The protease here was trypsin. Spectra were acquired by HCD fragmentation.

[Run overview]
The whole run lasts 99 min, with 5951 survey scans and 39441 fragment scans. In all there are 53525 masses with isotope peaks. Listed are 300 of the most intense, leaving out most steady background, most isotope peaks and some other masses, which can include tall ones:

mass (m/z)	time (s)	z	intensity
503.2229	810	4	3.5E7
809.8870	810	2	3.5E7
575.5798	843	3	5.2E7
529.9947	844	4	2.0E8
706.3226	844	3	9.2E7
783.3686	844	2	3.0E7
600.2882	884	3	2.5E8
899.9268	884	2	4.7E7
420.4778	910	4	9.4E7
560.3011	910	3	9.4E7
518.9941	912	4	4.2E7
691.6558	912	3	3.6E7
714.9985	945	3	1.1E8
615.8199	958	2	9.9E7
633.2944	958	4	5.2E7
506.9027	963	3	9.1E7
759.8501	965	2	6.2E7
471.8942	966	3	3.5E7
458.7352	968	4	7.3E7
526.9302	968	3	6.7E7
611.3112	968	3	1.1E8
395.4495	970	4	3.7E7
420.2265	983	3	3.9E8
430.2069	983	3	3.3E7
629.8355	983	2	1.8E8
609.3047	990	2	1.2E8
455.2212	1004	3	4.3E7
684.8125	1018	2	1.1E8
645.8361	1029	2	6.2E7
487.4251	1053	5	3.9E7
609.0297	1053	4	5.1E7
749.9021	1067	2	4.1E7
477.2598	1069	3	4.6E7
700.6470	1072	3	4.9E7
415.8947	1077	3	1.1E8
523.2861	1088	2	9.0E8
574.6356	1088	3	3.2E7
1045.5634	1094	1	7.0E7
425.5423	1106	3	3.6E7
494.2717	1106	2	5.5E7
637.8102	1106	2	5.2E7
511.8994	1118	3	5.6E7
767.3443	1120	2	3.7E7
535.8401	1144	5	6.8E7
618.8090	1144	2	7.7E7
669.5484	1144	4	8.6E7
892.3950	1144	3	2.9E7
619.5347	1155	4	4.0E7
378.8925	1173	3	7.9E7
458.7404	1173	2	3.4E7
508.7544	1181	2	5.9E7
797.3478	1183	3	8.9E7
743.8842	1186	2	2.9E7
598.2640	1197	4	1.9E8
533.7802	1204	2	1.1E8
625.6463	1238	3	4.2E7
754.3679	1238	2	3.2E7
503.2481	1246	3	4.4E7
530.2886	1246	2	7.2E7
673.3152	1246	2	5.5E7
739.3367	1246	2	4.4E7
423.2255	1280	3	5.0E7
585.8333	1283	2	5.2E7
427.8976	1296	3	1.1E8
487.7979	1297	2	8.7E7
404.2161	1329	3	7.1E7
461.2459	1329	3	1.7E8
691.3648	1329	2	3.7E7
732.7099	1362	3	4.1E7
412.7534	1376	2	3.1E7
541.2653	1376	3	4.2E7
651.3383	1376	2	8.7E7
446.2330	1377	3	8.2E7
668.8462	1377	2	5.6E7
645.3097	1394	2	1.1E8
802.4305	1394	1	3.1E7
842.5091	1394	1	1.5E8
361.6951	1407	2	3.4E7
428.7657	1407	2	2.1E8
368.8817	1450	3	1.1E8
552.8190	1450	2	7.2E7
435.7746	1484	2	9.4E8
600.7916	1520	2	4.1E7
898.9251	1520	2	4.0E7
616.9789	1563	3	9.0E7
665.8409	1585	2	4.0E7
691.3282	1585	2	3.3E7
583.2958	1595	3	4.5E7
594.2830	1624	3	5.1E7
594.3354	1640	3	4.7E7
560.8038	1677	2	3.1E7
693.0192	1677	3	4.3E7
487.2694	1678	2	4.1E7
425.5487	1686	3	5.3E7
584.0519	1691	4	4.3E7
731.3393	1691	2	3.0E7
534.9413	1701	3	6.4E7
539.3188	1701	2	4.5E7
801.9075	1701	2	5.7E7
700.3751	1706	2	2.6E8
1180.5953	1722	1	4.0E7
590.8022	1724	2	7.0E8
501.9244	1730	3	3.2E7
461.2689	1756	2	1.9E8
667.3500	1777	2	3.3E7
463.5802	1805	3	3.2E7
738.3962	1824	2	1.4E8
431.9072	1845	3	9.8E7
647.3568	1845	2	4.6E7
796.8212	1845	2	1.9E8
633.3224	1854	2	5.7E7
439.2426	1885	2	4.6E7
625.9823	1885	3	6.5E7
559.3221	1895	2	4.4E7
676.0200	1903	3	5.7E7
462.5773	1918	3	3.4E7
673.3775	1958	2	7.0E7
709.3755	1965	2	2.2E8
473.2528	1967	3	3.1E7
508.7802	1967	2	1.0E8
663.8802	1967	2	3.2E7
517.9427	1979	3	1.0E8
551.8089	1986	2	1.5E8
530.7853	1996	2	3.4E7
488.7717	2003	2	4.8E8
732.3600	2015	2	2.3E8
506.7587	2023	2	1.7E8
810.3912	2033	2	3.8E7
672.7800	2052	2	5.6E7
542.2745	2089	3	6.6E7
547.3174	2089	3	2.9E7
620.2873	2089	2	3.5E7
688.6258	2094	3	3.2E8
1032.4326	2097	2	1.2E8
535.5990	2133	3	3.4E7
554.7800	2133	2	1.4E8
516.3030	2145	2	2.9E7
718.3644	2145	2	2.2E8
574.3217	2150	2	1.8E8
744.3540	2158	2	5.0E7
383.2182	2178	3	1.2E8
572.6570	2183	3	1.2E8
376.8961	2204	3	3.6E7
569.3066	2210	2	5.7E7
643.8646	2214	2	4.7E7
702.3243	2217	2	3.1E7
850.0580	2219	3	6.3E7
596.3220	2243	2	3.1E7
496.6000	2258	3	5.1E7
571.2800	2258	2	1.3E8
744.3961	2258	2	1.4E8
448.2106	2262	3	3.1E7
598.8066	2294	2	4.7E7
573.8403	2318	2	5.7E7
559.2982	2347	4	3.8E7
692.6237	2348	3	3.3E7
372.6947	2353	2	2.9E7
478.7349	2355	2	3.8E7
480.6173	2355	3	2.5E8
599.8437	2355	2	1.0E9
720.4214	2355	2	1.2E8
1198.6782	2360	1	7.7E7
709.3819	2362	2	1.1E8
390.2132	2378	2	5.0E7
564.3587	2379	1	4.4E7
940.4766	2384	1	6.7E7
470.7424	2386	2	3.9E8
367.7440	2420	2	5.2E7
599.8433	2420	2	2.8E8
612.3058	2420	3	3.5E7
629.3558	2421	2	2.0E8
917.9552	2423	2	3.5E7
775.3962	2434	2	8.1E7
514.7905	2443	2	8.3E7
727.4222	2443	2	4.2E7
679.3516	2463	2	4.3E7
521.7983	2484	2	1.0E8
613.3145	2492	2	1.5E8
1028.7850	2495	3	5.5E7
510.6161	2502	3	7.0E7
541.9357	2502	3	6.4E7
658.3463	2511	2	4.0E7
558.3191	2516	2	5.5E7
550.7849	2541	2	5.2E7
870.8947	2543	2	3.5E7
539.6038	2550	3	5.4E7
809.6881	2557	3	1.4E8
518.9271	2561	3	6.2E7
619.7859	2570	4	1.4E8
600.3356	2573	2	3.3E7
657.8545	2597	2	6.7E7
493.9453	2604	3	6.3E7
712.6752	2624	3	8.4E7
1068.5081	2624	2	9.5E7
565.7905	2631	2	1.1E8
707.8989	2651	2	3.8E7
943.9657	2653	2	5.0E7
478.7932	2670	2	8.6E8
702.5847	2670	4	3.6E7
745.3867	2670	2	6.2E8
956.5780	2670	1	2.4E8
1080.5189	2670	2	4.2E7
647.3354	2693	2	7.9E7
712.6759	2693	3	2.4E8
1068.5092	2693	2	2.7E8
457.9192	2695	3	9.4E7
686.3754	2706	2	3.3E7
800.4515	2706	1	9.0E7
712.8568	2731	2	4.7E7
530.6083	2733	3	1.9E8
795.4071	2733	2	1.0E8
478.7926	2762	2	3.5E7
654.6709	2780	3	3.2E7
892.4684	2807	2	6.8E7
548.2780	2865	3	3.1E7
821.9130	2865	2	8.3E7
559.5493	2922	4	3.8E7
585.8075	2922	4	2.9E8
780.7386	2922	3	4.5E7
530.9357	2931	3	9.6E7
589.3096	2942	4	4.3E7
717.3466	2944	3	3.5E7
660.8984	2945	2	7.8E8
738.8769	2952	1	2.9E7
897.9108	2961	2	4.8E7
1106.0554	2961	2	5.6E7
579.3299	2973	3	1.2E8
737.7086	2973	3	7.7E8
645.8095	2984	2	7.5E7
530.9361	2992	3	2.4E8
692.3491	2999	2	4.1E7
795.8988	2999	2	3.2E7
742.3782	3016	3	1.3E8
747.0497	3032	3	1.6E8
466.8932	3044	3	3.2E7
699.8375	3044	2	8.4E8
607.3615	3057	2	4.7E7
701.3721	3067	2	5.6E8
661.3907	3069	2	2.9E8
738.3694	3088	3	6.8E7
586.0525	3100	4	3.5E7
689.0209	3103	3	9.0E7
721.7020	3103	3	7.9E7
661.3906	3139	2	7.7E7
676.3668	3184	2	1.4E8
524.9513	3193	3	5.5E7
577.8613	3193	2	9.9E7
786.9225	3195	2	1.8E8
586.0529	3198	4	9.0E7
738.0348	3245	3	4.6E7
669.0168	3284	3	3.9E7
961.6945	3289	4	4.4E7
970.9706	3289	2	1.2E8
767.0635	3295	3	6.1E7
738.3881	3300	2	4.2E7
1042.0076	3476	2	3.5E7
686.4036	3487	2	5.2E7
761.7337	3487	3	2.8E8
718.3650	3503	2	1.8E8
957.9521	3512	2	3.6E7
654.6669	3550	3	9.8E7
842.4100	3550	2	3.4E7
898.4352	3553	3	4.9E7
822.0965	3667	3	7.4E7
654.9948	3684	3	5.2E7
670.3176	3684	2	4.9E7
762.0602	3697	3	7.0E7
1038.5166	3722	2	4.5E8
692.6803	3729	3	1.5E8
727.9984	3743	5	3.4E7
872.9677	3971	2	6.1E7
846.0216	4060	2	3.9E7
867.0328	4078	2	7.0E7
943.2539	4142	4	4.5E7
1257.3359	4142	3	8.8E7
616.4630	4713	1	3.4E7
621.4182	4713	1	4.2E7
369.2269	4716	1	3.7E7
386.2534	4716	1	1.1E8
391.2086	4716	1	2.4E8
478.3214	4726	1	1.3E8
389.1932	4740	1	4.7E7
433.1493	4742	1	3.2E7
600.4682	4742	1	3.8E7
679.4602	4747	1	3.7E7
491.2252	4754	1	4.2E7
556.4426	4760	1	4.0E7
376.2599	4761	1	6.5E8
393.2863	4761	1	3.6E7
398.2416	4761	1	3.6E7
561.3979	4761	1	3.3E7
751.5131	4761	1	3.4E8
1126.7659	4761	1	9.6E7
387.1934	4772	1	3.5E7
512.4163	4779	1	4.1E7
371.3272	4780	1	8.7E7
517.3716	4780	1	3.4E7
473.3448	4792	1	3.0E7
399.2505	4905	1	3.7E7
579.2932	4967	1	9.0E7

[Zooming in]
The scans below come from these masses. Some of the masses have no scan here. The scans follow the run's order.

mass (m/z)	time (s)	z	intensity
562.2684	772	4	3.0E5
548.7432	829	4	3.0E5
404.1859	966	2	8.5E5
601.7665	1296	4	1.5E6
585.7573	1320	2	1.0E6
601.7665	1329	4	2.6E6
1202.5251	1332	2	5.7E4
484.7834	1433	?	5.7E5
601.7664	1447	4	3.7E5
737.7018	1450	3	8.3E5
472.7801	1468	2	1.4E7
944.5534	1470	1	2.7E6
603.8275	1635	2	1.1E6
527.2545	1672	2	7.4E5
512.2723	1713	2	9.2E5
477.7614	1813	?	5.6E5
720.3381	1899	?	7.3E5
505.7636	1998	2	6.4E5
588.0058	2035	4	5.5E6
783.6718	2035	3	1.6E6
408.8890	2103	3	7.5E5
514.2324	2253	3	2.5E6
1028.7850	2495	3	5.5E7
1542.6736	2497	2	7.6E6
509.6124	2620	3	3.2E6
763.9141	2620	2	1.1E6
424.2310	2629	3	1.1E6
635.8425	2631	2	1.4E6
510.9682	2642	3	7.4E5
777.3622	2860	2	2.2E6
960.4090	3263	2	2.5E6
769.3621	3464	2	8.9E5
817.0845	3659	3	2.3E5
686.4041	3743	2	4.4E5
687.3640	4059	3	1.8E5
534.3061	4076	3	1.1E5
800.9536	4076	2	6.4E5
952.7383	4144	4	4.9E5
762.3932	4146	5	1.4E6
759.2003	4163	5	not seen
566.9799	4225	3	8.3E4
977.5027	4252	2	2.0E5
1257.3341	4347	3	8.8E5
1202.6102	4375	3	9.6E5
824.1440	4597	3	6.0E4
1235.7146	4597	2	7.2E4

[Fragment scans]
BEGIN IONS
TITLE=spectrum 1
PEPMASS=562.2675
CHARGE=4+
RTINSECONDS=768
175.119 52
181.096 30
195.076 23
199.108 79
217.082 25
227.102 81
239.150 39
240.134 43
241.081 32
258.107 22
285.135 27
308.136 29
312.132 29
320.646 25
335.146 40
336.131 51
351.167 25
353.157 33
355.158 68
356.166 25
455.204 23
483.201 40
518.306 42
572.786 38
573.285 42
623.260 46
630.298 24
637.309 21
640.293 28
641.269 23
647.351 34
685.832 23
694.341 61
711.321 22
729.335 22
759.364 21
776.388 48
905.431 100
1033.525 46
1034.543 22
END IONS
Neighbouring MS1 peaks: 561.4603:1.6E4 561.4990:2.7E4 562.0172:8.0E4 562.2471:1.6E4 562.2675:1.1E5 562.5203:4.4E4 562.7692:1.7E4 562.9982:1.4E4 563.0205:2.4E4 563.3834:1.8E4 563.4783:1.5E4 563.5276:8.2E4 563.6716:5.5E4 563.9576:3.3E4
Annotated peaks: EP-CO internal 199.108, ES internal 217.082, EP internal 227.102, EQ internal 258.107, HF internal 285.135, b6-H2O^2+ 320.646, b3-H2O 335.146, b3-NH3 336.131, b3 353.157, b7-H2O^2+ 356.166, b4-NH3 483.201, y4 518.306, y9-NH3^2+ 572.786, y9-NH3^2+ 13C 573.285, y10-NH3^2+ 637.309, b6-H2O 640.293, b6-NH3 641.269, y5 647.351, y11-NH3^2+ 685.832, y11^2+ 694.341, b7-H2O 711.321, b7 729.335, y6-NH3 759.364, y6 776.388, y7 905.431, y8 1033.525
Potential peptides:
1. QSHFASAEPEQKEEESQRK via the M+1 peak, probability 90%

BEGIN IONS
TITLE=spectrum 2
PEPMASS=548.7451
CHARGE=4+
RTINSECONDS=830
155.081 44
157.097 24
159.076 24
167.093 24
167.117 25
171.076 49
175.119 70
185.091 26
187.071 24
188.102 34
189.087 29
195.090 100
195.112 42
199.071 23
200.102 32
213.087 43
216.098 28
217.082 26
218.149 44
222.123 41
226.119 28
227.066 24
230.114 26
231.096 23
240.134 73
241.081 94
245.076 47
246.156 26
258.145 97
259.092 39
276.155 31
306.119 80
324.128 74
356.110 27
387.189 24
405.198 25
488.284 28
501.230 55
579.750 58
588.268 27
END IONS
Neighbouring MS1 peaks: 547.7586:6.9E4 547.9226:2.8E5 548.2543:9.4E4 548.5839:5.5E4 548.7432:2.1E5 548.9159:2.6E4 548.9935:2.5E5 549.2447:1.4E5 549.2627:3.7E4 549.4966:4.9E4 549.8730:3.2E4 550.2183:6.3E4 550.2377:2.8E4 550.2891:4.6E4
Annotated peaks: a2 167.093, b2 195.090, y2-H2O 258.145, y2 276.155, b3-H2O 306.119, b3 324.128, y3-H2O 387.189, y3 405.198, KQED internal 501.230, b9^2+ 579.750
Potential peptides:
1. HGEW[Oxidation]RPSYEKQEDEEEK, probability 35%
2. something unlisted, probability 65%

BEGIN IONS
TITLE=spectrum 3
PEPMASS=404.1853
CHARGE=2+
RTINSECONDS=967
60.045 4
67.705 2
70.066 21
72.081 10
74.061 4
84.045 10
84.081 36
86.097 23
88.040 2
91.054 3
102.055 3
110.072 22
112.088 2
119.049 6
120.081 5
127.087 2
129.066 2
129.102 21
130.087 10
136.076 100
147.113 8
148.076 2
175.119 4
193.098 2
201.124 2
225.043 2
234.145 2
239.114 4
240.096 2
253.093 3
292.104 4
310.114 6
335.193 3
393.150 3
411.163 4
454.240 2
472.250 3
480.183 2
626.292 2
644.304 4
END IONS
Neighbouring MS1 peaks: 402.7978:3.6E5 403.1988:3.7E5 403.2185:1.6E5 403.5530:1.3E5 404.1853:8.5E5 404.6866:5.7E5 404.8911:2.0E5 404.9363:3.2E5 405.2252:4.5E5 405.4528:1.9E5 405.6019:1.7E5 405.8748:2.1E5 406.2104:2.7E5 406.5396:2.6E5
Annotated peaks: imm(S) 60.045, imm(T) 74.061, imm(K-NH3) 84.081, imm(D) 88.040, imm(H) 110.072, y1-H2O 129.102, y1-NH3 130.087, imm(Y) 136.076, y1 147.113, a2 193.098, y2 234.145, HT internal 239.114, DH internal 253.093, GDH internal 310.114, y3 335.193, GDHT internal 411.163, y4-H2O 454.240, y4 472.250, y6-H2O 626.292, y6 644.304
Potential peptides:
1. YGDHTSK, probability 90%

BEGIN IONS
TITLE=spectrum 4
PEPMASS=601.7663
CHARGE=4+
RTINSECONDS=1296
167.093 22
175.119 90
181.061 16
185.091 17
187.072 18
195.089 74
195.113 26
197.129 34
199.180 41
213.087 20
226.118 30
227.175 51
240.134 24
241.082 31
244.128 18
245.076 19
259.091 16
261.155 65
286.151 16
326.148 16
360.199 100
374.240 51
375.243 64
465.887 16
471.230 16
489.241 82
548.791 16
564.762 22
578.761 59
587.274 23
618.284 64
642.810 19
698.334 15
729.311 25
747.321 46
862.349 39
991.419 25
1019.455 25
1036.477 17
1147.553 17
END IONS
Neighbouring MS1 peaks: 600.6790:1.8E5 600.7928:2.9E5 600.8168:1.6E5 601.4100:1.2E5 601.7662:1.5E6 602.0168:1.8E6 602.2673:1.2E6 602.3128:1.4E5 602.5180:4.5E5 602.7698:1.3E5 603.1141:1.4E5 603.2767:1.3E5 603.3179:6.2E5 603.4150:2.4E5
Annotated peaks: a2 167.093, y1 175.119, PS internal 185.091, GE internal 187.072, b2 195.089, EE-H2O internal 241.082, ED internal 245.076, EE internal 259.091, y2-NH3 286.151, y3 360.199, y4-H2O 471.230, y4 489.241, b9^2+ 578.761, y5 618.284, b10^2+ 642.810, y6-H2O 729.311, y6 747.321, y7 862.349
Potential peptides:
1. HGEWRPSYE[Methyl]KEEDEEEGQR, probability 40%
2. HGE[Methyl]WRPSYEKEEDEEEGQR, probability 35%
3. HGEWR[Methyl]PSYEKEEDEEEGQR, probability 10%
4. something unlisted, probability 15%
Too few site-determining ions to place the modification firmly.

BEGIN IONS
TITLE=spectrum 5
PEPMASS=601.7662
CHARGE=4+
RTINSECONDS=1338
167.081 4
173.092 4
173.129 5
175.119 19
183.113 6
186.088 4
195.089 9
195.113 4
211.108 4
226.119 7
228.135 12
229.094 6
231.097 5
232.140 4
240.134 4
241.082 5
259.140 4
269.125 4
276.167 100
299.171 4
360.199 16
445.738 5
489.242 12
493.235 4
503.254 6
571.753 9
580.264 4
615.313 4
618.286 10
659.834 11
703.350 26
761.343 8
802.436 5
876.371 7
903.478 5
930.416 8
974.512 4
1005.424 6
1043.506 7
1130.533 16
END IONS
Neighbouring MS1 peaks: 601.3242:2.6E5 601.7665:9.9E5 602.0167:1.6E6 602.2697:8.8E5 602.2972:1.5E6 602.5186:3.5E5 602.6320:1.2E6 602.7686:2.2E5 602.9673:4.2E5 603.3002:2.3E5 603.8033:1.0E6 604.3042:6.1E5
Annotated peaks: y1 175.119, b2 195.089, y3 360.199, y4 489.242, b9^2+ 571.753, y5 618.286, y6 761.343, y7 876.371
Potential peptides:
1. HGEWRPSYEKEEDE[Methyl]EEGQR, probability 85%
2. something unlisted, probability 15%

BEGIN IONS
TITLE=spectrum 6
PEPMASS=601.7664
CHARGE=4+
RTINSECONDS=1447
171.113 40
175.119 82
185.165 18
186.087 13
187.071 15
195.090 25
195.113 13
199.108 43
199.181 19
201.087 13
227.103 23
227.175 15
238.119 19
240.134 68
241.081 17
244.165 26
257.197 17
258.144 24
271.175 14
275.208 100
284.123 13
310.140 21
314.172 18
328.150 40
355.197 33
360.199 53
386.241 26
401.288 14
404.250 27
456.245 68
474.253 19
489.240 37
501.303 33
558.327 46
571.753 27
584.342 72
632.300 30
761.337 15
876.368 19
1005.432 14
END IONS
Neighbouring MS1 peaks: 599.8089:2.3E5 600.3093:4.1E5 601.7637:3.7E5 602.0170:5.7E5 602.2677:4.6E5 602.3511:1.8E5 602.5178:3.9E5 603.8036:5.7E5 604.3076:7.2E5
Annotated peaks: y1 175.119, b2 195.090, y3 360.199, y4 489.240, b9^2+ 571.753, y5 632.300, y6 761.337, y7 876.368
Potential peptides:
1. HGEWRPSYEKEEDEE[Methyl]EGQR, probability 35%
2. something unlisted, probability 65%

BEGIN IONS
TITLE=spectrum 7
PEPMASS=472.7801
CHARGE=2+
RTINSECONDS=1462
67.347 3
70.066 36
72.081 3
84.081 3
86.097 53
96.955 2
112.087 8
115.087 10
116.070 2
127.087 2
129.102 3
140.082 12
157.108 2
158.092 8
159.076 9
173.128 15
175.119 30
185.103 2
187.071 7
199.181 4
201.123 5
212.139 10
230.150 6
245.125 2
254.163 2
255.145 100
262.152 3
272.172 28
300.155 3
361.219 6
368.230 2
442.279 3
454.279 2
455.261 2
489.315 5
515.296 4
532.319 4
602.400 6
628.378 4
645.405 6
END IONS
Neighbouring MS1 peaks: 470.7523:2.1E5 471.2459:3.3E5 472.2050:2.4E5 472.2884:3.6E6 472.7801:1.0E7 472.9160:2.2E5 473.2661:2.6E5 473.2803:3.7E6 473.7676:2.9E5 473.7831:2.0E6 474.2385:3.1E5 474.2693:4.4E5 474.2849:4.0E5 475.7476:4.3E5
Annotated peaks: imm(V) 72.081, imm(L/I) 86.097, imm(R-NH3) 112.087, y1-H2O 157.108, y1-NH3 158.092, a2 159.076, y1 175.119, b2 187.071, y2-NH3 245.125, y2 262.152, b3 300.155, y3 361.219, y4-NH3 515.296, y4 532.319, y5-NH3 628.378, y5 645.405
Potential peptides:
1. DAIIK[Carbamyl]VSR, probability 85%
2. something unlisted, probability 15%

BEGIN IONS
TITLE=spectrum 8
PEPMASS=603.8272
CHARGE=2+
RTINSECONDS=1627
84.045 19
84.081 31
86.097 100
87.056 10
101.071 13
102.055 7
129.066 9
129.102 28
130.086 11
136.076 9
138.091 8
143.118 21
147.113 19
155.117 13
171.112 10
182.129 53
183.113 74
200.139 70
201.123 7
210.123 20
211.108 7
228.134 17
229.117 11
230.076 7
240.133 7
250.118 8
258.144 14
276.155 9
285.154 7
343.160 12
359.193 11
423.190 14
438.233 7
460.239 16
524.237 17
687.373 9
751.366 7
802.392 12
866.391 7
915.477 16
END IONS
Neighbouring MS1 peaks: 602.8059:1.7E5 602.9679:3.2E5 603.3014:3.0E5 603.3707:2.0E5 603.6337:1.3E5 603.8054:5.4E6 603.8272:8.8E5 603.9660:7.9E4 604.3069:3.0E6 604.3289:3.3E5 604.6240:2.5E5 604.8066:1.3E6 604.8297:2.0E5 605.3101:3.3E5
Annotated peaks: imm(K-NH3) 84.081, imm(L/I) 86.097, imm(N) 87.056, y1-H2O 129.102, y1-NH3 130.086, imm(Y) 136.076, a2 143.118, y1 147.113, b2 171.112, SAV-H2O internal 240.133, SAV internal 258.144, b3 285.154
Potential peptides:
1. AVNYGASAVNLK, probability 90%
Likely co-fragmented peptide: QVLDNLTM[Oxidation]EK/2 at m/z 603.81, with b2 228.134, y2 276.155, y3 423.190, y4 524.237, y6 751.366, y7 866.391

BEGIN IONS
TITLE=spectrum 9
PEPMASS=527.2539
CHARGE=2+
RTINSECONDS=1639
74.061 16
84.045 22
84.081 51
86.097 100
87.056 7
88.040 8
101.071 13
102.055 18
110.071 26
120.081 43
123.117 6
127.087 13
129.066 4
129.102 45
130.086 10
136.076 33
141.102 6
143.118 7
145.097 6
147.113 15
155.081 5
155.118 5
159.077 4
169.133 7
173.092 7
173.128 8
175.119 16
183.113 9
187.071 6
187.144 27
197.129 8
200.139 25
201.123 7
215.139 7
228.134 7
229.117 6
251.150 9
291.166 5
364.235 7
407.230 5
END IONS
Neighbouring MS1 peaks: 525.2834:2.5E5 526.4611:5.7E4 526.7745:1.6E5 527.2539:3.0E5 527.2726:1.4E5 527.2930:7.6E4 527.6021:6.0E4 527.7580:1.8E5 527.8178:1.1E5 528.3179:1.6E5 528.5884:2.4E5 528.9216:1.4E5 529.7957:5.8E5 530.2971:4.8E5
Annotated peaks: imm(E-H2O) 84.045, imm(K-NH3) 84.081, imm(L/I) 86.097, a1 87.056, imm(E) 102.055, imm(F) 120.081, y1-H2O 129.102, y1-NH3 130.086, y1 147.113, a2 200.139, b2 228.134, y3 291.166
Potential peptides:
1. NLVEFC[Carbamidomethyl]SGK, probability 90%

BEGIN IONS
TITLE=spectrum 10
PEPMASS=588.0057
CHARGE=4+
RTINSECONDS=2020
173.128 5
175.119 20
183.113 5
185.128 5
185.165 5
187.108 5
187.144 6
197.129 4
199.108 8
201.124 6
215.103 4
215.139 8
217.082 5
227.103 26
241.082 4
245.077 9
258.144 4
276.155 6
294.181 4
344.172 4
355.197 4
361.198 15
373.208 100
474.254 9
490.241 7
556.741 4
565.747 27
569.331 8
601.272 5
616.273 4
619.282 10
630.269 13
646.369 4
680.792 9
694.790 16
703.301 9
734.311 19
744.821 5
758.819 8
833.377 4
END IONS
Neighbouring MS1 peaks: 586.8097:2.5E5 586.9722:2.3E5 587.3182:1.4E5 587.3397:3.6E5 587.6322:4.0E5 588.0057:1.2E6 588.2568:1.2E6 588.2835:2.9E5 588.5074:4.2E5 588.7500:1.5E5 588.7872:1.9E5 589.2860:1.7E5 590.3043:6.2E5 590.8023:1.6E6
Annotated peaks: y1 175.119, y2-NH3 344.172, y2 361.198, y3 490.241, b8-H2O^2+ 556.741, b8^2+ 565.747, b4 601.272, y4 619.282, b9^2+ 630.269, b10^2+ 694.790, y5 734.311, b11^2+ 758.819, y6 833.377
Potential peptides:
1. ERWEREEDEEQVDEEWR, probability 99%

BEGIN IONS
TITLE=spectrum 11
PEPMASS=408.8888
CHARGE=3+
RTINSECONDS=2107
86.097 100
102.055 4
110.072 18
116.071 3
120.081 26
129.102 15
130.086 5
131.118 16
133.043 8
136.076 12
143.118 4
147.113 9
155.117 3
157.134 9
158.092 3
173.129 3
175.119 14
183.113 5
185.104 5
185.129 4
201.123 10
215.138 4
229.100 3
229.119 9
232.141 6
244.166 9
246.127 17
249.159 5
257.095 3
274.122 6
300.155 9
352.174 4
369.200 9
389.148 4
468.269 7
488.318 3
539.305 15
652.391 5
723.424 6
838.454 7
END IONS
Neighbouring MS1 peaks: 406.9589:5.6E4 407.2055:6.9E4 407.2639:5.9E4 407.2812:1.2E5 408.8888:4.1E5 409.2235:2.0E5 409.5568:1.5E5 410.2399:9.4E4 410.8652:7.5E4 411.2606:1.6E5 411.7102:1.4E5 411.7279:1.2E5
Annotated peaks: imm(L/I) 86.097, imm(H) 110.072, imm(C(cam)) 133.043, AL-CO internal 157.134, y1-NH3 158.092, y1 175.119, y3^2+ 185.104, AL internal 185.129, LD-CO internal 201.123, LD internal 229.119, y2 232.141, a2 246.127, b2 274.122, LDA internal 300.155, y3-NH3 352.174, y3 369.200, C[Carbamidomethyl]LD internal 389.148, y4 468.269, y5 539.305, y6 652.391, y7 723.424, y8 838.454
Potential peptides:
1. LC[Carbamidomethyl]LDALAVHGR, probability 99%

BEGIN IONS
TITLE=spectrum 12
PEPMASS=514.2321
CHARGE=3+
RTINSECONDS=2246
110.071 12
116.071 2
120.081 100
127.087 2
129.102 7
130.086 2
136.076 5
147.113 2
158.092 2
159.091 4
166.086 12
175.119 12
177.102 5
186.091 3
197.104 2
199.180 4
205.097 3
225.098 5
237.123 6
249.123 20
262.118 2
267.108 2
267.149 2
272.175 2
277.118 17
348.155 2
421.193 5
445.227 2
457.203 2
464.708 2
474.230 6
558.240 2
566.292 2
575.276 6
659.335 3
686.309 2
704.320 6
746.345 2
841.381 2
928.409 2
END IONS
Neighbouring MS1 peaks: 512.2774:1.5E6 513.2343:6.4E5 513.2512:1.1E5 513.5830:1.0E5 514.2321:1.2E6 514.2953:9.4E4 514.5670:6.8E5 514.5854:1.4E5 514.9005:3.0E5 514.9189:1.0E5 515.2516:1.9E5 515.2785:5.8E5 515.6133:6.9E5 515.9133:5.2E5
Annotated peaks: imm(H) 110.071, imm(F) 120.081, y1-NH3 158.092, y1 175.119, GF-CO internal 177.102, SH-CO internal 197.104, GF internal 205.097, SH internal 225.098, b3 262.118, HE internal 267.108, y7^2+ 421.193, y4-NH3 457.203, y8^2+ 464.708, y4 474.230, y10-NH3^2+ 558.240, y5 575.276, y6-H2O 686.309, y6 704.320, y7 841.381, y8 928.409
Potential peptides:
1. GGFFGFSHETPSDR, probability 99%

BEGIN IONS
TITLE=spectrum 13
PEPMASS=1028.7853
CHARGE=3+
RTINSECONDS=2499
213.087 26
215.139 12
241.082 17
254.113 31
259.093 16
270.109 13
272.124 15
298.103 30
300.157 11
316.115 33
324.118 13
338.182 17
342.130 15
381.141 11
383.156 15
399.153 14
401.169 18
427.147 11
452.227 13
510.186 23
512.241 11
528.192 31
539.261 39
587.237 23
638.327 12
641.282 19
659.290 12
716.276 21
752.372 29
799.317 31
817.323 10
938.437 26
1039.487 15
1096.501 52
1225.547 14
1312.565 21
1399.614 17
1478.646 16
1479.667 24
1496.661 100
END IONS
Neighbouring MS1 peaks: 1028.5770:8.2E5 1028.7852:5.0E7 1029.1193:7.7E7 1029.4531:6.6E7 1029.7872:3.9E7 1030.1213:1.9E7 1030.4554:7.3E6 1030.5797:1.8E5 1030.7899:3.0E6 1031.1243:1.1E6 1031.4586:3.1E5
Annotated peaks: TL internal 215.139, EE-H2O internal 241.082, PSS-H2O internal 254.113, EE internal 259.093, PSS internal 272.124, b3-H2O 298.103, b3 316.115, y2 338.182, PSSE internal 401.169, b4-H2O 427.147, y3 452.227, b5-H2O 528.192, y4 539.261, PSSEGE internal 587.237, y5 638.327, b6-H2O 641.282, b6 659.290, y6 752.372, y8 938.437, y9 1039.487, y10 1096.501, y11 1225.547, y13 1399.614, y14-H2O 1478.646, y14 1496.661
Potential peptides:
1. EGEETLPSSEGEETLPSSEGTGENVSNYR, probability 99%

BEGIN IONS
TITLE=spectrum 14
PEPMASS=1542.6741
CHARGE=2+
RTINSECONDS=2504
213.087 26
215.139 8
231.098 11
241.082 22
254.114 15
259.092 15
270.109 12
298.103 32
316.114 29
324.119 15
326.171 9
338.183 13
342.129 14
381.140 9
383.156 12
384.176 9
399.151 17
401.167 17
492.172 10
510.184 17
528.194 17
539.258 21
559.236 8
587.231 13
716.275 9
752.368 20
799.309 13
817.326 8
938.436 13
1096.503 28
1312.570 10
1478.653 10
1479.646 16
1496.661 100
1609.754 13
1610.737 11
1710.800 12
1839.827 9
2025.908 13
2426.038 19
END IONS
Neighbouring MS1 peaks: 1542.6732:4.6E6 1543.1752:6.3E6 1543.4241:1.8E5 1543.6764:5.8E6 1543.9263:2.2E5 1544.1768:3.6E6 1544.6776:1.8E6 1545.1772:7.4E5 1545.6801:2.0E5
The same neutral mass as scan 13, in a different charge state and at about the same time. The peaks in common include scan 13's b3, y2, y4, y6, y8, y10 and y14.
Annotated peaks: ET-H2O internal 213.087, TL internal 215.139, ET internal 231.098, EE-H2O internal 241.082, EE internal 259.092, b3-H2O 298.103, b3 316.114, y2 338.183, PSSE internal 401.167, b5-H2O 528.194, y4 539.258, PSSEGT internal 559.236, PSSEGE internal 587.231, y6 752.368, y8 938.436, y10 1096.503, y12 1312.570, y14-H2O 1478.653, y14-NH3 1479.646, y14 1496.661, y15 1609.754, y16 1710.800, y17 1839.827, y19 2025.908, y23 2426.038
Potential peptides:
1. EGEETLPSSEGEETLPSSEGTGENVSNYR, probability 90%

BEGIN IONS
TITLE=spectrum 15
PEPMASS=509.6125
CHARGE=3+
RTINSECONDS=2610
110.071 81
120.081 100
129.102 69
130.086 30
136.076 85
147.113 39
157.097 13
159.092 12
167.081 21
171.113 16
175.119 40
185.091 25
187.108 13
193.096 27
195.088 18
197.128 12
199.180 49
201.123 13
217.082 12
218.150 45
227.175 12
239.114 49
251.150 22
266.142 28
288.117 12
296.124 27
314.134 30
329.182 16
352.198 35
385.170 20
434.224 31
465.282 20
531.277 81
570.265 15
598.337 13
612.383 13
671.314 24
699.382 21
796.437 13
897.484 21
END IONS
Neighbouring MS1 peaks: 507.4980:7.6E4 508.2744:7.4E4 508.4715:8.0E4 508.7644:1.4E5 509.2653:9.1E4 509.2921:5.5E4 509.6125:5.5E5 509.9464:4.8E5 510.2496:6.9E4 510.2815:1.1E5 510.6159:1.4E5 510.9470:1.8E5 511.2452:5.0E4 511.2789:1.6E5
Annotated peaks: imm(H) 110.071, imm(F) 120.081, y1-H2O 129.102, y1-NH3 130.086, y1 147.113, PS-CO internal 157.097, PS-H2O internal 167.081, LG internal 171.113, PS internal 185.091, VP internal 197.128, a2 199.180, y2-NH3 201.123, SE internal 217.082, y2 218.150, b2 227.175, TH internal 239.114, HL internal 251.150, y5^2+ 266.142, SEA internal 288.117, PSE-H2O internal 296.124, PSE internal 314.134, y3-H2O 329.182, LTH internal 352.198, PSEA internal 385.170, y4 434.224, b4 465.282, y5 531.277, b8 897.484
Potential peptides:
1. LLTHLGFDVPSEAK, probability 99%

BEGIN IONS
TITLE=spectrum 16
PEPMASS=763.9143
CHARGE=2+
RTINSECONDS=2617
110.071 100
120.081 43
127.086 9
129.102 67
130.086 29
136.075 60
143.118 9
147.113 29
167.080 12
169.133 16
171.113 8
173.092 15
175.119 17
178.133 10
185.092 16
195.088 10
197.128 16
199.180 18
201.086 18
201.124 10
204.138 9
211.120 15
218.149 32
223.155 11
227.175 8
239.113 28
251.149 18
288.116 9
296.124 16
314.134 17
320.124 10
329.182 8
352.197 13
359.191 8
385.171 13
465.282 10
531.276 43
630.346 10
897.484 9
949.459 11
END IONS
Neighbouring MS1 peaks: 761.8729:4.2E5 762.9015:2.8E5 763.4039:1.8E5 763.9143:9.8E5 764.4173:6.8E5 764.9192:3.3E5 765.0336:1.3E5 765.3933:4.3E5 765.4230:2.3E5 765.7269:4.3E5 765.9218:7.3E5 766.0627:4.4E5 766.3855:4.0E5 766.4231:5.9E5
The same neutral mass as scan 15, at another charge and at about the same time. Recurring here: scan 15's b2, b4, b8, y1, y2 and y5.
Annotated peaks: imm(H) 110.071, imm(F) 120.081, y1-H2O 129.102, y1-NH3 130.086, LG-CO internal 143.118, y1 147.113, PS-H2O internal 167.080, VP-CO internal 169.133, LG internal 171.113, EA-CO internal 173.092, PS internal 185.092, VP internal 197.128, a2 199.180, EA internal 201.086, y2-NH3 201.124, TH-CO internal 211.120, y2 218.149, HL-CO internal 223.155, b2 227.175, TH internal 239.113, HL internal 251.149, SEA internal 288.116, PSE-H2O internal 296.124, PSE internal 314.134, GFD internal 320.124, y3-H2O 329.182, LTH internal 352.197, PSEA internal 385.171, b4 465.282, y5 531.276, y6 630.346, b8 897.484, y9 949.459
Potential peptides:
1. LLTHLGFDVPSEAK, probability 99%

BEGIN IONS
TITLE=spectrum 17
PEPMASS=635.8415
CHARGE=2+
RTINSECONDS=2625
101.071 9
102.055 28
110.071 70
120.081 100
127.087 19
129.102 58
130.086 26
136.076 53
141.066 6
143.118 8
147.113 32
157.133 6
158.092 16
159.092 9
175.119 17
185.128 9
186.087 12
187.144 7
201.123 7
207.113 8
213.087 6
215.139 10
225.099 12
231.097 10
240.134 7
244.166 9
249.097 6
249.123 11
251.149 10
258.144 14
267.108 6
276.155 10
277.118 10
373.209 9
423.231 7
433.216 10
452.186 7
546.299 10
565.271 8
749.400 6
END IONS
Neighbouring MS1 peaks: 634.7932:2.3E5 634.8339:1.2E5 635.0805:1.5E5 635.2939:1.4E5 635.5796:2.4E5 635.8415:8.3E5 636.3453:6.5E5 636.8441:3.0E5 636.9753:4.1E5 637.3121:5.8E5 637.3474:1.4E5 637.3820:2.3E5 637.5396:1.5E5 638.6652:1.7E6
Annotated peaks: imm(E) 102.055, imm(H) 110.071, imm(F) 120.081, y1-H2O 129.102, y1-NH3 130.086, y1 147.113, LA-CO internal 157.133, a2 158.092, LA internal 185.128, b2 186.087, EH-H2O internal 249.097, FE-CO internal 249.123, HL internal 251.149, y2-H2O 258.144, EH internal 267.108, y2 276.155, FE internal 277.118, b4 452.186, b5 565.271, b7 749.400
Potential peptides:
1. NAEHLLAVFEK, probability 99%

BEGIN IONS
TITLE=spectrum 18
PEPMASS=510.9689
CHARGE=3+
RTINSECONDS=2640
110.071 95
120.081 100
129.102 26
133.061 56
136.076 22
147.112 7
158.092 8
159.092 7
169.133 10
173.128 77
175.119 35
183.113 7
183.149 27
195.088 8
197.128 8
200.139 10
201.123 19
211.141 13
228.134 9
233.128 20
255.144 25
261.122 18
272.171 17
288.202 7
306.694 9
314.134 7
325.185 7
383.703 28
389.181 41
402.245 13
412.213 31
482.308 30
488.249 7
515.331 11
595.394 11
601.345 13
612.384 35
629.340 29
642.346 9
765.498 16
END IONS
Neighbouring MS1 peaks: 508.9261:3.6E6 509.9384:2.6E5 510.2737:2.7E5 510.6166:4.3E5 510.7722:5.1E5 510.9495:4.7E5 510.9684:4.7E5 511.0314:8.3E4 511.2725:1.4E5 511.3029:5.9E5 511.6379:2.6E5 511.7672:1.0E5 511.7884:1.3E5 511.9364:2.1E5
Annotated peaks: imm(H) 110.071, b2-NH3^2+ 120.081, y1-NH3 158.092, VP-CO internal 169.133, y1 175.119, HG internal 195.088, VP internal 197.128, y2-NH3 255.144, y2 272.171, b6^2+ 383.703, b7^2+ 412.213, y4 482.308, y5 595.394, a5 601.345, b5 629.340, y7 765.498
Potential peptides:
1. RVPFEHGLLPIPR, probability 99%

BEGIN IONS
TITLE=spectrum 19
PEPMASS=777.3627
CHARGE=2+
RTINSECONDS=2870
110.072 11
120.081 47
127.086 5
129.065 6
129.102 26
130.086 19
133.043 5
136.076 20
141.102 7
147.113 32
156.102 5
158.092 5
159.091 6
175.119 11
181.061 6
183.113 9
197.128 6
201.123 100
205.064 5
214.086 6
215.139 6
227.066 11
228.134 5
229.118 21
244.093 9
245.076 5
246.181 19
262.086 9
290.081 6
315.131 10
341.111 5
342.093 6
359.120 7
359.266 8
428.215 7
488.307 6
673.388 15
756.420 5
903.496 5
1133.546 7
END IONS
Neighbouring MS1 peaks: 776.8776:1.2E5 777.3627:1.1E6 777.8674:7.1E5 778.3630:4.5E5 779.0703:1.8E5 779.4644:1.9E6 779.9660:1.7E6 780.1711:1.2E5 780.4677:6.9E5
Annotated peaks: imm(F) 120.081, GA internal 129.065, y1-H2O 129.102, y1-NH3 130.086, y1 147.113, a2 201.123, M[Oxidation]G internal 205.064, b2 229.118, QD internal 244.093, y2 246.181, M[Oxidation]GG internal 262.086, GGAE internal 315.131, QDD internal 359.120, y3 359.266, y4 488.307, y7 673.388, y8-CH4SO 756.420, y9-CH4SO 903.496, y11-CH4SO 1133.546
Potential peptides:
1. DLQDDFM[Oxidation]GGAEIVK, probability 90%

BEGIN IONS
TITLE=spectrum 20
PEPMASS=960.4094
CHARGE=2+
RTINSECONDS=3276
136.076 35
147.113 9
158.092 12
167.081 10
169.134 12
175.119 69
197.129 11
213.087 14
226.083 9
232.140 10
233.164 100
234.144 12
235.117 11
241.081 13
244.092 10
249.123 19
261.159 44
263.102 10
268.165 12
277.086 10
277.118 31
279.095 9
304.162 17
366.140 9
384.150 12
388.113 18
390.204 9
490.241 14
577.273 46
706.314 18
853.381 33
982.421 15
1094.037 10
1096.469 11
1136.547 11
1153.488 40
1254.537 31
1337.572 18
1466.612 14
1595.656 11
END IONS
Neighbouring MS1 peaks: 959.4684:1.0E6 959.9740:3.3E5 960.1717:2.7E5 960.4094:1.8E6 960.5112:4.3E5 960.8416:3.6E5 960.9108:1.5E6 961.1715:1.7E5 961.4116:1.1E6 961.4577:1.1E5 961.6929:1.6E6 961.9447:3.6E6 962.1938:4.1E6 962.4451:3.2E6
Annotated peaks: y1-NH3 158.092, y1 175.119, NE-H2O internal 226.083, a2 233.164, NE internal 244.092, FE-CO internal 249.123, b2 261.159, EM[Oxidation] internal 277.086, FE internal 277.118, y2 304.162, b3 390.204, y3 490.241, y4 577.273, y5 706.314, y6 853.381, y7 982.421, y8 1096.469, y9 1153.488, y10 1254.537, y11-CH4SO 1337.572, y12-CH4SO 1466.612, y13-CH4SO 1595.656
Potential peptides:
1. LFEEM[Oxidation]TGNEFESWER, probability 99%

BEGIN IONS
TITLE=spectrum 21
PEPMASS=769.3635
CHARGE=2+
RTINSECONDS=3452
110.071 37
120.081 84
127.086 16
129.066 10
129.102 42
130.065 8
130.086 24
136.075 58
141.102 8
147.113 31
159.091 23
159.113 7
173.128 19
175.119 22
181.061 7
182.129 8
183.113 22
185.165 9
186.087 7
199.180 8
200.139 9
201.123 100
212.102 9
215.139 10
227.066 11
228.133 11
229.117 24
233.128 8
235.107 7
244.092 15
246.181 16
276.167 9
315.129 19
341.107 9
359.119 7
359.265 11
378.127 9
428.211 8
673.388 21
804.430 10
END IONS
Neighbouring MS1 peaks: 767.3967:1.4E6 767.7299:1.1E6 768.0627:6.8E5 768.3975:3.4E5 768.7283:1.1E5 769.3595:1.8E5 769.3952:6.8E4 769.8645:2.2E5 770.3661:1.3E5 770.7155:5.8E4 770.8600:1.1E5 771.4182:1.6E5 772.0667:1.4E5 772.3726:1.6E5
Against scan 19, this peptide measures about 16.00 Da lighter. Recurring here: that scan's b2, y1, y2, y3 and y7.
Annotated peaks: imm(F) 120.081, GA internal 129.066, y1-H2O 129.102, y1-NH3 130.086, y1 147.113, GGA internal 186.087, a2 201.123, b2 229.117, QD internal 244.092, y2 246.181, GGAE internal 315.129, QDD internal 359.119, y3 359.265, DDF internal 378.127, y7 673.388, y8 804.430
Potential peptides:
1. DLQDDFMGGAEIVK, probability 90%

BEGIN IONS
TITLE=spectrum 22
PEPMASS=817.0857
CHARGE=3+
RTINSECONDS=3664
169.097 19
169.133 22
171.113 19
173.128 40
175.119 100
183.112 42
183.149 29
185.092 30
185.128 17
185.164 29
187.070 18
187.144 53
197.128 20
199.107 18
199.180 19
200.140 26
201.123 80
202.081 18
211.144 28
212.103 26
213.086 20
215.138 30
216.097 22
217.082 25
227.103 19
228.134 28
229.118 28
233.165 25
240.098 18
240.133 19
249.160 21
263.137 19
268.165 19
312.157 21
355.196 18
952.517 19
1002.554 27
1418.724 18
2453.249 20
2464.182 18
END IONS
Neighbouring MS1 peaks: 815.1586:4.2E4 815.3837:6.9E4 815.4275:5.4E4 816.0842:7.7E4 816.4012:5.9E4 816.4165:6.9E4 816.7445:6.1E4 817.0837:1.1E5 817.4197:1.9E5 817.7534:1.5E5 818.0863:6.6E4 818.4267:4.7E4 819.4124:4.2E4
Annotated peaks: none made
Potential peptides: unidentified

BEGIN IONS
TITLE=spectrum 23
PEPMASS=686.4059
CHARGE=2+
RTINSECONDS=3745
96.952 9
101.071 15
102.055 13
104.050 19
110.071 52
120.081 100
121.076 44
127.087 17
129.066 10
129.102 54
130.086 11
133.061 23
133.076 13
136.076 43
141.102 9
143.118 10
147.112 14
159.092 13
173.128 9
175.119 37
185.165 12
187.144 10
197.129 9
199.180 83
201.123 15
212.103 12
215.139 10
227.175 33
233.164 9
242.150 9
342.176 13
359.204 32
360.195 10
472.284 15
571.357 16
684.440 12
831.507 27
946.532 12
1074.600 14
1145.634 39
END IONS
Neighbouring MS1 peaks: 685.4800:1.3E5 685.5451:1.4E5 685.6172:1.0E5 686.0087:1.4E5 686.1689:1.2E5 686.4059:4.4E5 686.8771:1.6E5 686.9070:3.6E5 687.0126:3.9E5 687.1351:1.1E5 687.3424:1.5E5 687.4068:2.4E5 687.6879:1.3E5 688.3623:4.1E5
Annotated peaks: AG-CO internal 101.071, imm(F) 120.081, AG internal 129.066, y1 175.119, a2 199.180, b2 227.175, IAG internal 242.150, y3-NH3 342.176, y3 359.204, y4 472.284, y5 571.357, y6 684.440, y7 831.507, y8 946.532, y10 1074.600, y11 1145.634
Potential peptides:
1. IIAGADFIVIPSR, probability 99%

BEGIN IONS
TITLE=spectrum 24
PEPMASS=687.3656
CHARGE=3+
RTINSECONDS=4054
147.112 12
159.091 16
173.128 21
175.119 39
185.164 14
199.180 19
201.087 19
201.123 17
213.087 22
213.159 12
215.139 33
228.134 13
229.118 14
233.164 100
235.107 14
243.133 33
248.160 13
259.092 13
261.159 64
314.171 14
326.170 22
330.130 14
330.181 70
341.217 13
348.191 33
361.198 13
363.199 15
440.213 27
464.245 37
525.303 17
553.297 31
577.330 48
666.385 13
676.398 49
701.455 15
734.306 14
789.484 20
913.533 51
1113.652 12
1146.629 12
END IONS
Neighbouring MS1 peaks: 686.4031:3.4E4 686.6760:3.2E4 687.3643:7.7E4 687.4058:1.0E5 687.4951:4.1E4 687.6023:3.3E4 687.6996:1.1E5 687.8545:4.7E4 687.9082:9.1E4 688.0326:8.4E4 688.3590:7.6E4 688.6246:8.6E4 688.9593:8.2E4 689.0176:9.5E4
Annotated peaks: y1 175.119, a2 215.139, b2 243.133, b3 314.171, EAE internal 330.130, y3 363.199, y4 464.245, y5 577.330, y6 676.398, y7 789.484
Potential peptides:
1. IEAEELSLDAAELVITSTR, probability 60%
2. IEAEELALDGTEIVITSTR, probability 25%
Another sequence also explains some of the peaks.

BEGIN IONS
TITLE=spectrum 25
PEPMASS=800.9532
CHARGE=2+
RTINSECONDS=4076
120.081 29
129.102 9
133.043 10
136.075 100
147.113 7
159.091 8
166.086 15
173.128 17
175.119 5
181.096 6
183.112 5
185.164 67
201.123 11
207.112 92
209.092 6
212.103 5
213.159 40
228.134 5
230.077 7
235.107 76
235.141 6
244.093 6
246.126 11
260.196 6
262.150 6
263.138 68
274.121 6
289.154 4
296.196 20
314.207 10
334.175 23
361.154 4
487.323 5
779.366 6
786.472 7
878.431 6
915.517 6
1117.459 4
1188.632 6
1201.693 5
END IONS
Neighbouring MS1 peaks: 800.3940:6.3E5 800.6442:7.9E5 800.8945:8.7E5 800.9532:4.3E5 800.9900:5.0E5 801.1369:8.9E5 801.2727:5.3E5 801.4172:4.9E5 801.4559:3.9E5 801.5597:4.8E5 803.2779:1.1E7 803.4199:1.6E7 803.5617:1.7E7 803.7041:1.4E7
Annotated peaks: y1-H2O 129.102, imm(C(cam)) 133.043, y1 147.113, a2 185.164, b2 213.159, y2 260.196, b3-H2O 296.196, b3 314.207, TVC[Carbamidomethyl] internal 361.154, y4 487.323, y7 786.472, y8 915.517, y10 1188.632
Potential peptides:
1. IVTVC[Carbamidomethyl]LEGLENILK, probability 99%

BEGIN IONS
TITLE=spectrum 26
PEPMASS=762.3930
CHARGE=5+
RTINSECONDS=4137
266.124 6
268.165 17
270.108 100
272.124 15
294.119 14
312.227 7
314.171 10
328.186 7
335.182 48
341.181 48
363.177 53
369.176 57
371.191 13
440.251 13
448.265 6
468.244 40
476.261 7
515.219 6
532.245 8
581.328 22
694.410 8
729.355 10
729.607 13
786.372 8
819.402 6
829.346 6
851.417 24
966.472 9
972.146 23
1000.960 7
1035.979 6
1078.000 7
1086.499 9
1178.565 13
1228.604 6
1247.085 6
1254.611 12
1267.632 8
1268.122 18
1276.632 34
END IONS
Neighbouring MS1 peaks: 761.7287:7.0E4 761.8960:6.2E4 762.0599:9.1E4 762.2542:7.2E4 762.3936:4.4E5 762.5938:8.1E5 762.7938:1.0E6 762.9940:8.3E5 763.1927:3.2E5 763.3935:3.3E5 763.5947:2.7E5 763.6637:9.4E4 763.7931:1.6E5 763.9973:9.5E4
Annotated peaks: none made
Potential peptides: no confident match

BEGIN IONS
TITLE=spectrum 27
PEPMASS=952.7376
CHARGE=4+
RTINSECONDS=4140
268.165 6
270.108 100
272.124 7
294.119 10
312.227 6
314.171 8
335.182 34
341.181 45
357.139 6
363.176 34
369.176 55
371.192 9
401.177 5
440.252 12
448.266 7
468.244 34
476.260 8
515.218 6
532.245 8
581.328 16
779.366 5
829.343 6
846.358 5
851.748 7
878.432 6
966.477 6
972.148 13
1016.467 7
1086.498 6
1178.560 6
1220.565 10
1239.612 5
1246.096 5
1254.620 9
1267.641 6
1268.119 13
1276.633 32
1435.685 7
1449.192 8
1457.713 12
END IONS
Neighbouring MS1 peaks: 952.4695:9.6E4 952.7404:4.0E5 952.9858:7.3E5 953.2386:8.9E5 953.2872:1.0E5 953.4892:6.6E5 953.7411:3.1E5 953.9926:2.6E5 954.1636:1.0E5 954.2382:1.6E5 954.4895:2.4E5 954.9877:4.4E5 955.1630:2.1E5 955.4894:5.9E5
Annotated peaks: none made
Potential peptides: unidentified

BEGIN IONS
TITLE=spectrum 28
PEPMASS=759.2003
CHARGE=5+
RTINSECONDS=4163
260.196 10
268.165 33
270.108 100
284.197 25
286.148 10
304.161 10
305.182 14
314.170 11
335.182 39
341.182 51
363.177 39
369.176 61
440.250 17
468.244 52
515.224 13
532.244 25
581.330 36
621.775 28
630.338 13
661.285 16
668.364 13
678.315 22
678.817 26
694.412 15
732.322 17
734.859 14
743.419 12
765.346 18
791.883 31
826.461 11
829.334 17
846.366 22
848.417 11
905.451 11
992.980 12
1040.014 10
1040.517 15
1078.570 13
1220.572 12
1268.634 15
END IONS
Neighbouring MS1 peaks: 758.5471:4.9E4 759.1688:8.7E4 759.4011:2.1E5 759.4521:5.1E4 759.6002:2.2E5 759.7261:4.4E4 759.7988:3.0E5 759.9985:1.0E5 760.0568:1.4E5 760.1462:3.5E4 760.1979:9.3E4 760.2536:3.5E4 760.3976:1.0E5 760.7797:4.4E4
Annotated peaks: none made
Potential peptides: unknown

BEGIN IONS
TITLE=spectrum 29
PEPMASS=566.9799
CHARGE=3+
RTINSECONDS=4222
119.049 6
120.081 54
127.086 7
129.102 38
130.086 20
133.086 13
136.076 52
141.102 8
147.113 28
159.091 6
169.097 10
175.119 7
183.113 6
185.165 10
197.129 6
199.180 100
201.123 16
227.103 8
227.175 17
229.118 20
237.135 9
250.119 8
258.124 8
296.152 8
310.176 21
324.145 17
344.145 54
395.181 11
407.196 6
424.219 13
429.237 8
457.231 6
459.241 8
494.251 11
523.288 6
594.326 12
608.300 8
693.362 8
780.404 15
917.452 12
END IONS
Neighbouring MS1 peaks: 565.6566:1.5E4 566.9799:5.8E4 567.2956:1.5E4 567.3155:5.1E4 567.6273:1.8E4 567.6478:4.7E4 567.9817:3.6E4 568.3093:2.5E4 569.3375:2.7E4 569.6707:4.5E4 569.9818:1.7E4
Annotated peaks: y1-H2O 129.102, y1-NH3 130.086, imm(Y) 136.076, y1 147.113, imm(W) 159.091, a2 199.180, LD-CO internal 201.123, b2 227.175, LD internal 229.118, VH internal 237.135, WA internal 258.124, HW-CO internal 296.152, y2 310.176, HW internal 324.145, LDD internal 344.145, HWA internal 395.181, y3-NH3 407.196, y3 424.219, ILDD internal 457.231, VHWA internal 494.251, y4 523.288, y5 594.326, y6 780.404
Potential peptides:
1. LILDDLVHWAVNYK, probability 99%

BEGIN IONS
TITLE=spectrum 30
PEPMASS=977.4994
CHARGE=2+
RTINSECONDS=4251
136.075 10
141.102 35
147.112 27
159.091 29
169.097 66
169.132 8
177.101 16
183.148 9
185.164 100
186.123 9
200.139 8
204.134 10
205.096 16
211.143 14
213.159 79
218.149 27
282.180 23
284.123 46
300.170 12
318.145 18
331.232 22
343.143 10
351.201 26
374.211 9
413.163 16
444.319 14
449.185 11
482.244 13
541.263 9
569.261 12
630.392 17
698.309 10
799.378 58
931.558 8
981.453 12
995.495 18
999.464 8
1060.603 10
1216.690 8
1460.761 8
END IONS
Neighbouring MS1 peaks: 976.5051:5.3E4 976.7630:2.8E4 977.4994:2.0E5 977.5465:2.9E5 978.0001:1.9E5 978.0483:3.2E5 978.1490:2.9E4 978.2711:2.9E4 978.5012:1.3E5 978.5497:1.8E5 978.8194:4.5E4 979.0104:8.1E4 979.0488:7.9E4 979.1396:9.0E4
Annotated peaks: imm(Y) 136.075, y1 147.112, a2 177.101, y2-H2O 186.123, y2 204.134, b2 205.096, LPA internal 282.180, b3-H2O 300.170, PGY internal 318.145, y3 351.201, PGYM internal 449.185, y4 482.244, y7 799.378, y9 995.495
Potential peptides:
1. GFLPAIC[Carbamidomethyl]SLPVPGYMFGK, probability 90%
Likely co-fragmented peptide: VILPADEGVESTIWLLAK/2 at m/z 977.55, with b2 213.159, y2 218.149, y3 331.232, y4 444.319, y5 630.392, y8 931.558, y9 1060.603, y11 1216.690, y13 1460.761

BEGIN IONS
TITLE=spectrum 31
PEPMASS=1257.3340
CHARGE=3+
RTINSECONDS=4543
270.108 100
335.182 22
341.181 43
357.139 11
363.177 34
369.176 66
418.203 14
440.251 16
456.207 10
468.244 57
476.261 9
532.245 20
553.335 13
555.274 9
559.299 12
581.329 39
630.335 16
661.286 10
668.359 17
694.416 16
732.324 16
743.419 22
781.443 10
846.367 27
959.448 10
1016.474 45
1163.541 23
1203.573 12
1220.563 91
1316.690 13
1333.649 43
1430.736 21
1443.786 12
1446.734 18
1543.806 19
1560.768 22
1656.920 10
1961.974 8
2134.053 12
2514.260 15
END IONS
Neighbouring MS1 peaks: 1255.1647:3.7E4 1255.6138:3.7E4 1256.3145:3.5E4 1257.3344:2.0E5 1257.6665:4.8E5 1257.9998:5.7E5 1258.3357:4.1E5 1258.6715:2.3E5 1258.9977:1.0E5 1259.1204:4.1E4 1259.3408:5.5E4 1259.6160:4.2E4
Annotated peaks: PGD internal 270.108, SPGD internal 357.139, PAGH internal 363.177, PGDV internal 369.176, y3 418.203, PGDVV internal 468.244, y4 532.245, PVAITA internal 553.335, PAGHPV internal 559.299, PGDVVI internal 581.329, y5 661.286, b7 668.359, y6 732.324, b8 781.443, y7 846.367, y8 959.448, y9 1016.474, y10 1163.541, y11 1220.563, y12 1333.649, y13 1446.734, y14 1560.768, y18 1961.974, y20 2134.053
Potential peptides:
1. LSPGDVVIIPAGHPVAITASSNLNLLGFGINAENNER, probability 90%

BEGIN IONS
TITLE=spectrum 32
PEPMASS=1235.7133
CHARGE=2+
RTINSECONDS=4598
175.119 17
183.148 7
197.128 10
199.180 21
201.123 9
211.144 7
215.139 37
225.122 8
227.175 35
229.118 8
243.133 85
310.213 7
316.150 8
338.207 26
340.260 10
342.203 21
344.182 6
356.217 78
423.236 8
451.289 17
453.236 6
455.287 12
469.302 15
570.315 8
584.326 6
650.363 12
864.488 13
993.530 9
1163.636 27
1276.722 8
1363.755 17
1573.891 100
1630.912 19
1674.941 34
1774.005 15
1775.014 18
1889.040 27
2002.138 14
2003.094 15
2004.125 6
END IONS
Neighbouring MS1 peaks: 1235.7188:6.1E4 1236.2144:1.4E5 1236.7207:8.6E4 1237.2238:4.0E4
Annotated peaks: y1 175.119, PL-CO internal 183.148, LL-CO internal 199.180, VT internal 201.123, PL internal 211.144, a2 215.139, b2-H2O 225.122, LL internal 227.175, LD internal 229.118, b2 243.133, DVT internal 316.150, b3-H2O 338.207, LLL internal 340.260, LLD internal 342.203, IET internal 344.182, b3 356.217, y3 423.236, b4-H2O 451.289, LLLD internal 455.287, b4 469.302, y6 650.363, y8 864.488, y9 993.530, y11 1163.636, y12 1276.722, y13 1363.755, y15 1573.891, y16 1674.941, y17 1774.005, y17 13C 1775.014, y18 1889.040, y19 2002.138
Potential peptides:
1. ELLLLDVTPLSLGIETLGGIFTR, probability 99%

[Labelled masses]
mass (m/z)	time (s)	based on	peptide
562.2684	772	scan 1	QSHFASAEPEQKEEESQRK via the M+1 peak
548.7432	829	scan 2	HGEW[Oxidation]RPSYEKQEDEEEK (only a guess)
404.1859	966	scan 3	YGDHTSK
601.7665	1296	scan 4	HGEWRPSYE[Methyl]KEEDEEEGQR (site uncertain)
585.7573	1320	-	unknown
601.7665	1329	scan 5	HGEWRPSYEKEEDE[Methyl]EEGQR
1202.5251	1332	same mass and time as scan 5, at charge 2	HGEWRPSYEKEEDE[Methyl]EEGQR
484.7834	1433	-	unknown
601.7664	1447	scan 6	HGEWRPSYEKEEDEE[Methyl]EGQR (only a guess)
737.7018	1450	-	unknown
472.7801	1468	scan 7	DAIIK[Carbamyl]VSR
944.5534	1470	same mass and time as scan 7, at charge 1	DAIIK[Carbamyl]VSR
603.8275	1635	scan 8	AVNYGASAVNLK
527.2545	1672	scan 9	NLVEFC[Carbamidomethyl]SGK
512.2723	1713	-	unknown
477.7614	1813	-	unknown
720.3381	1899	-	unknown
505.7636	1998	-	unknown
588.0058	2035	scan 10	ERWEREEDEEQVDEEWR
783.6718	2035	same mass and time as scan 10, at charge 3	ERWEREEDEEQVDEEWR
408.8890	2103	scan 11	LC[Carbamidomethyl]LDALAVHGR
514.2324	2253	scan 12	GGFFGFSHETPSDR
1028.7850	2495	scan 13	EGEETLPSSEGEETLPSSEGTGENVSNYR
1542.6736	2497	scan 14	EGEETLPSSEGEETLPSSEGTGENVSNYR
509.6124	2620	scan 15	LLTHLGFDVPSEAK
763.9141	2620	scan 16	LLTHLGFDVPSEAK
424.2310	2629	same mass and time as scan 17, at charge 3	NAEHLLAVFEK
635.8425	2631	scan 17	NAEHLLAVFEK
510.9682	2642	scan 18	RVPFEHGLLPIPR
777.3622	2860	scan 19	DLQDDFM[Oxidation]GGAEIVK
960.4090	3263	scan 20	LFEEM[Oxidation]TGNEFESWER
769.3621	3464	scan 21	DLQDDFMGGAEIVK
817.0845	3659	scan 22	unknown
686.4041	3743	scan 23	IIAGADFIVIPSR
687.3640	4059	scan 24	IEAEELSLDAAELVITSTR (uncertain)
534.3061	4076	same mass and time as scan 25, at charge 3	IVTVC[Carbamidomethyl]LEGLENILK
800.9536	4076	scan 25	IVTVC[Carbamidomethyl]LEGLENILK
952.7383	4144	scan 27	unknown
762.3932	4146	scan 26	unknown
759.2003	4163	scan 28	unknown
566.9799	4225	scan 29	LILDDLVHWAVNYK
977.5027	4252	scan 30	GFLPAIC[Carbamidomethyl]SLPVPGYMFGK
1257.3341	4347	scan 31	LSPGDVVIIPAGHPVAITASSNLNLLGFGINAENNER
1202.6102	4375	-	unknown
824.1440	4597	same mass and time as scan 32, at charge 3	ELLLLDVTPLSLGIETLGGIFTR
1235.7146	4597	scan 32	ELLLLDVTPLSLGIETLGGIFTR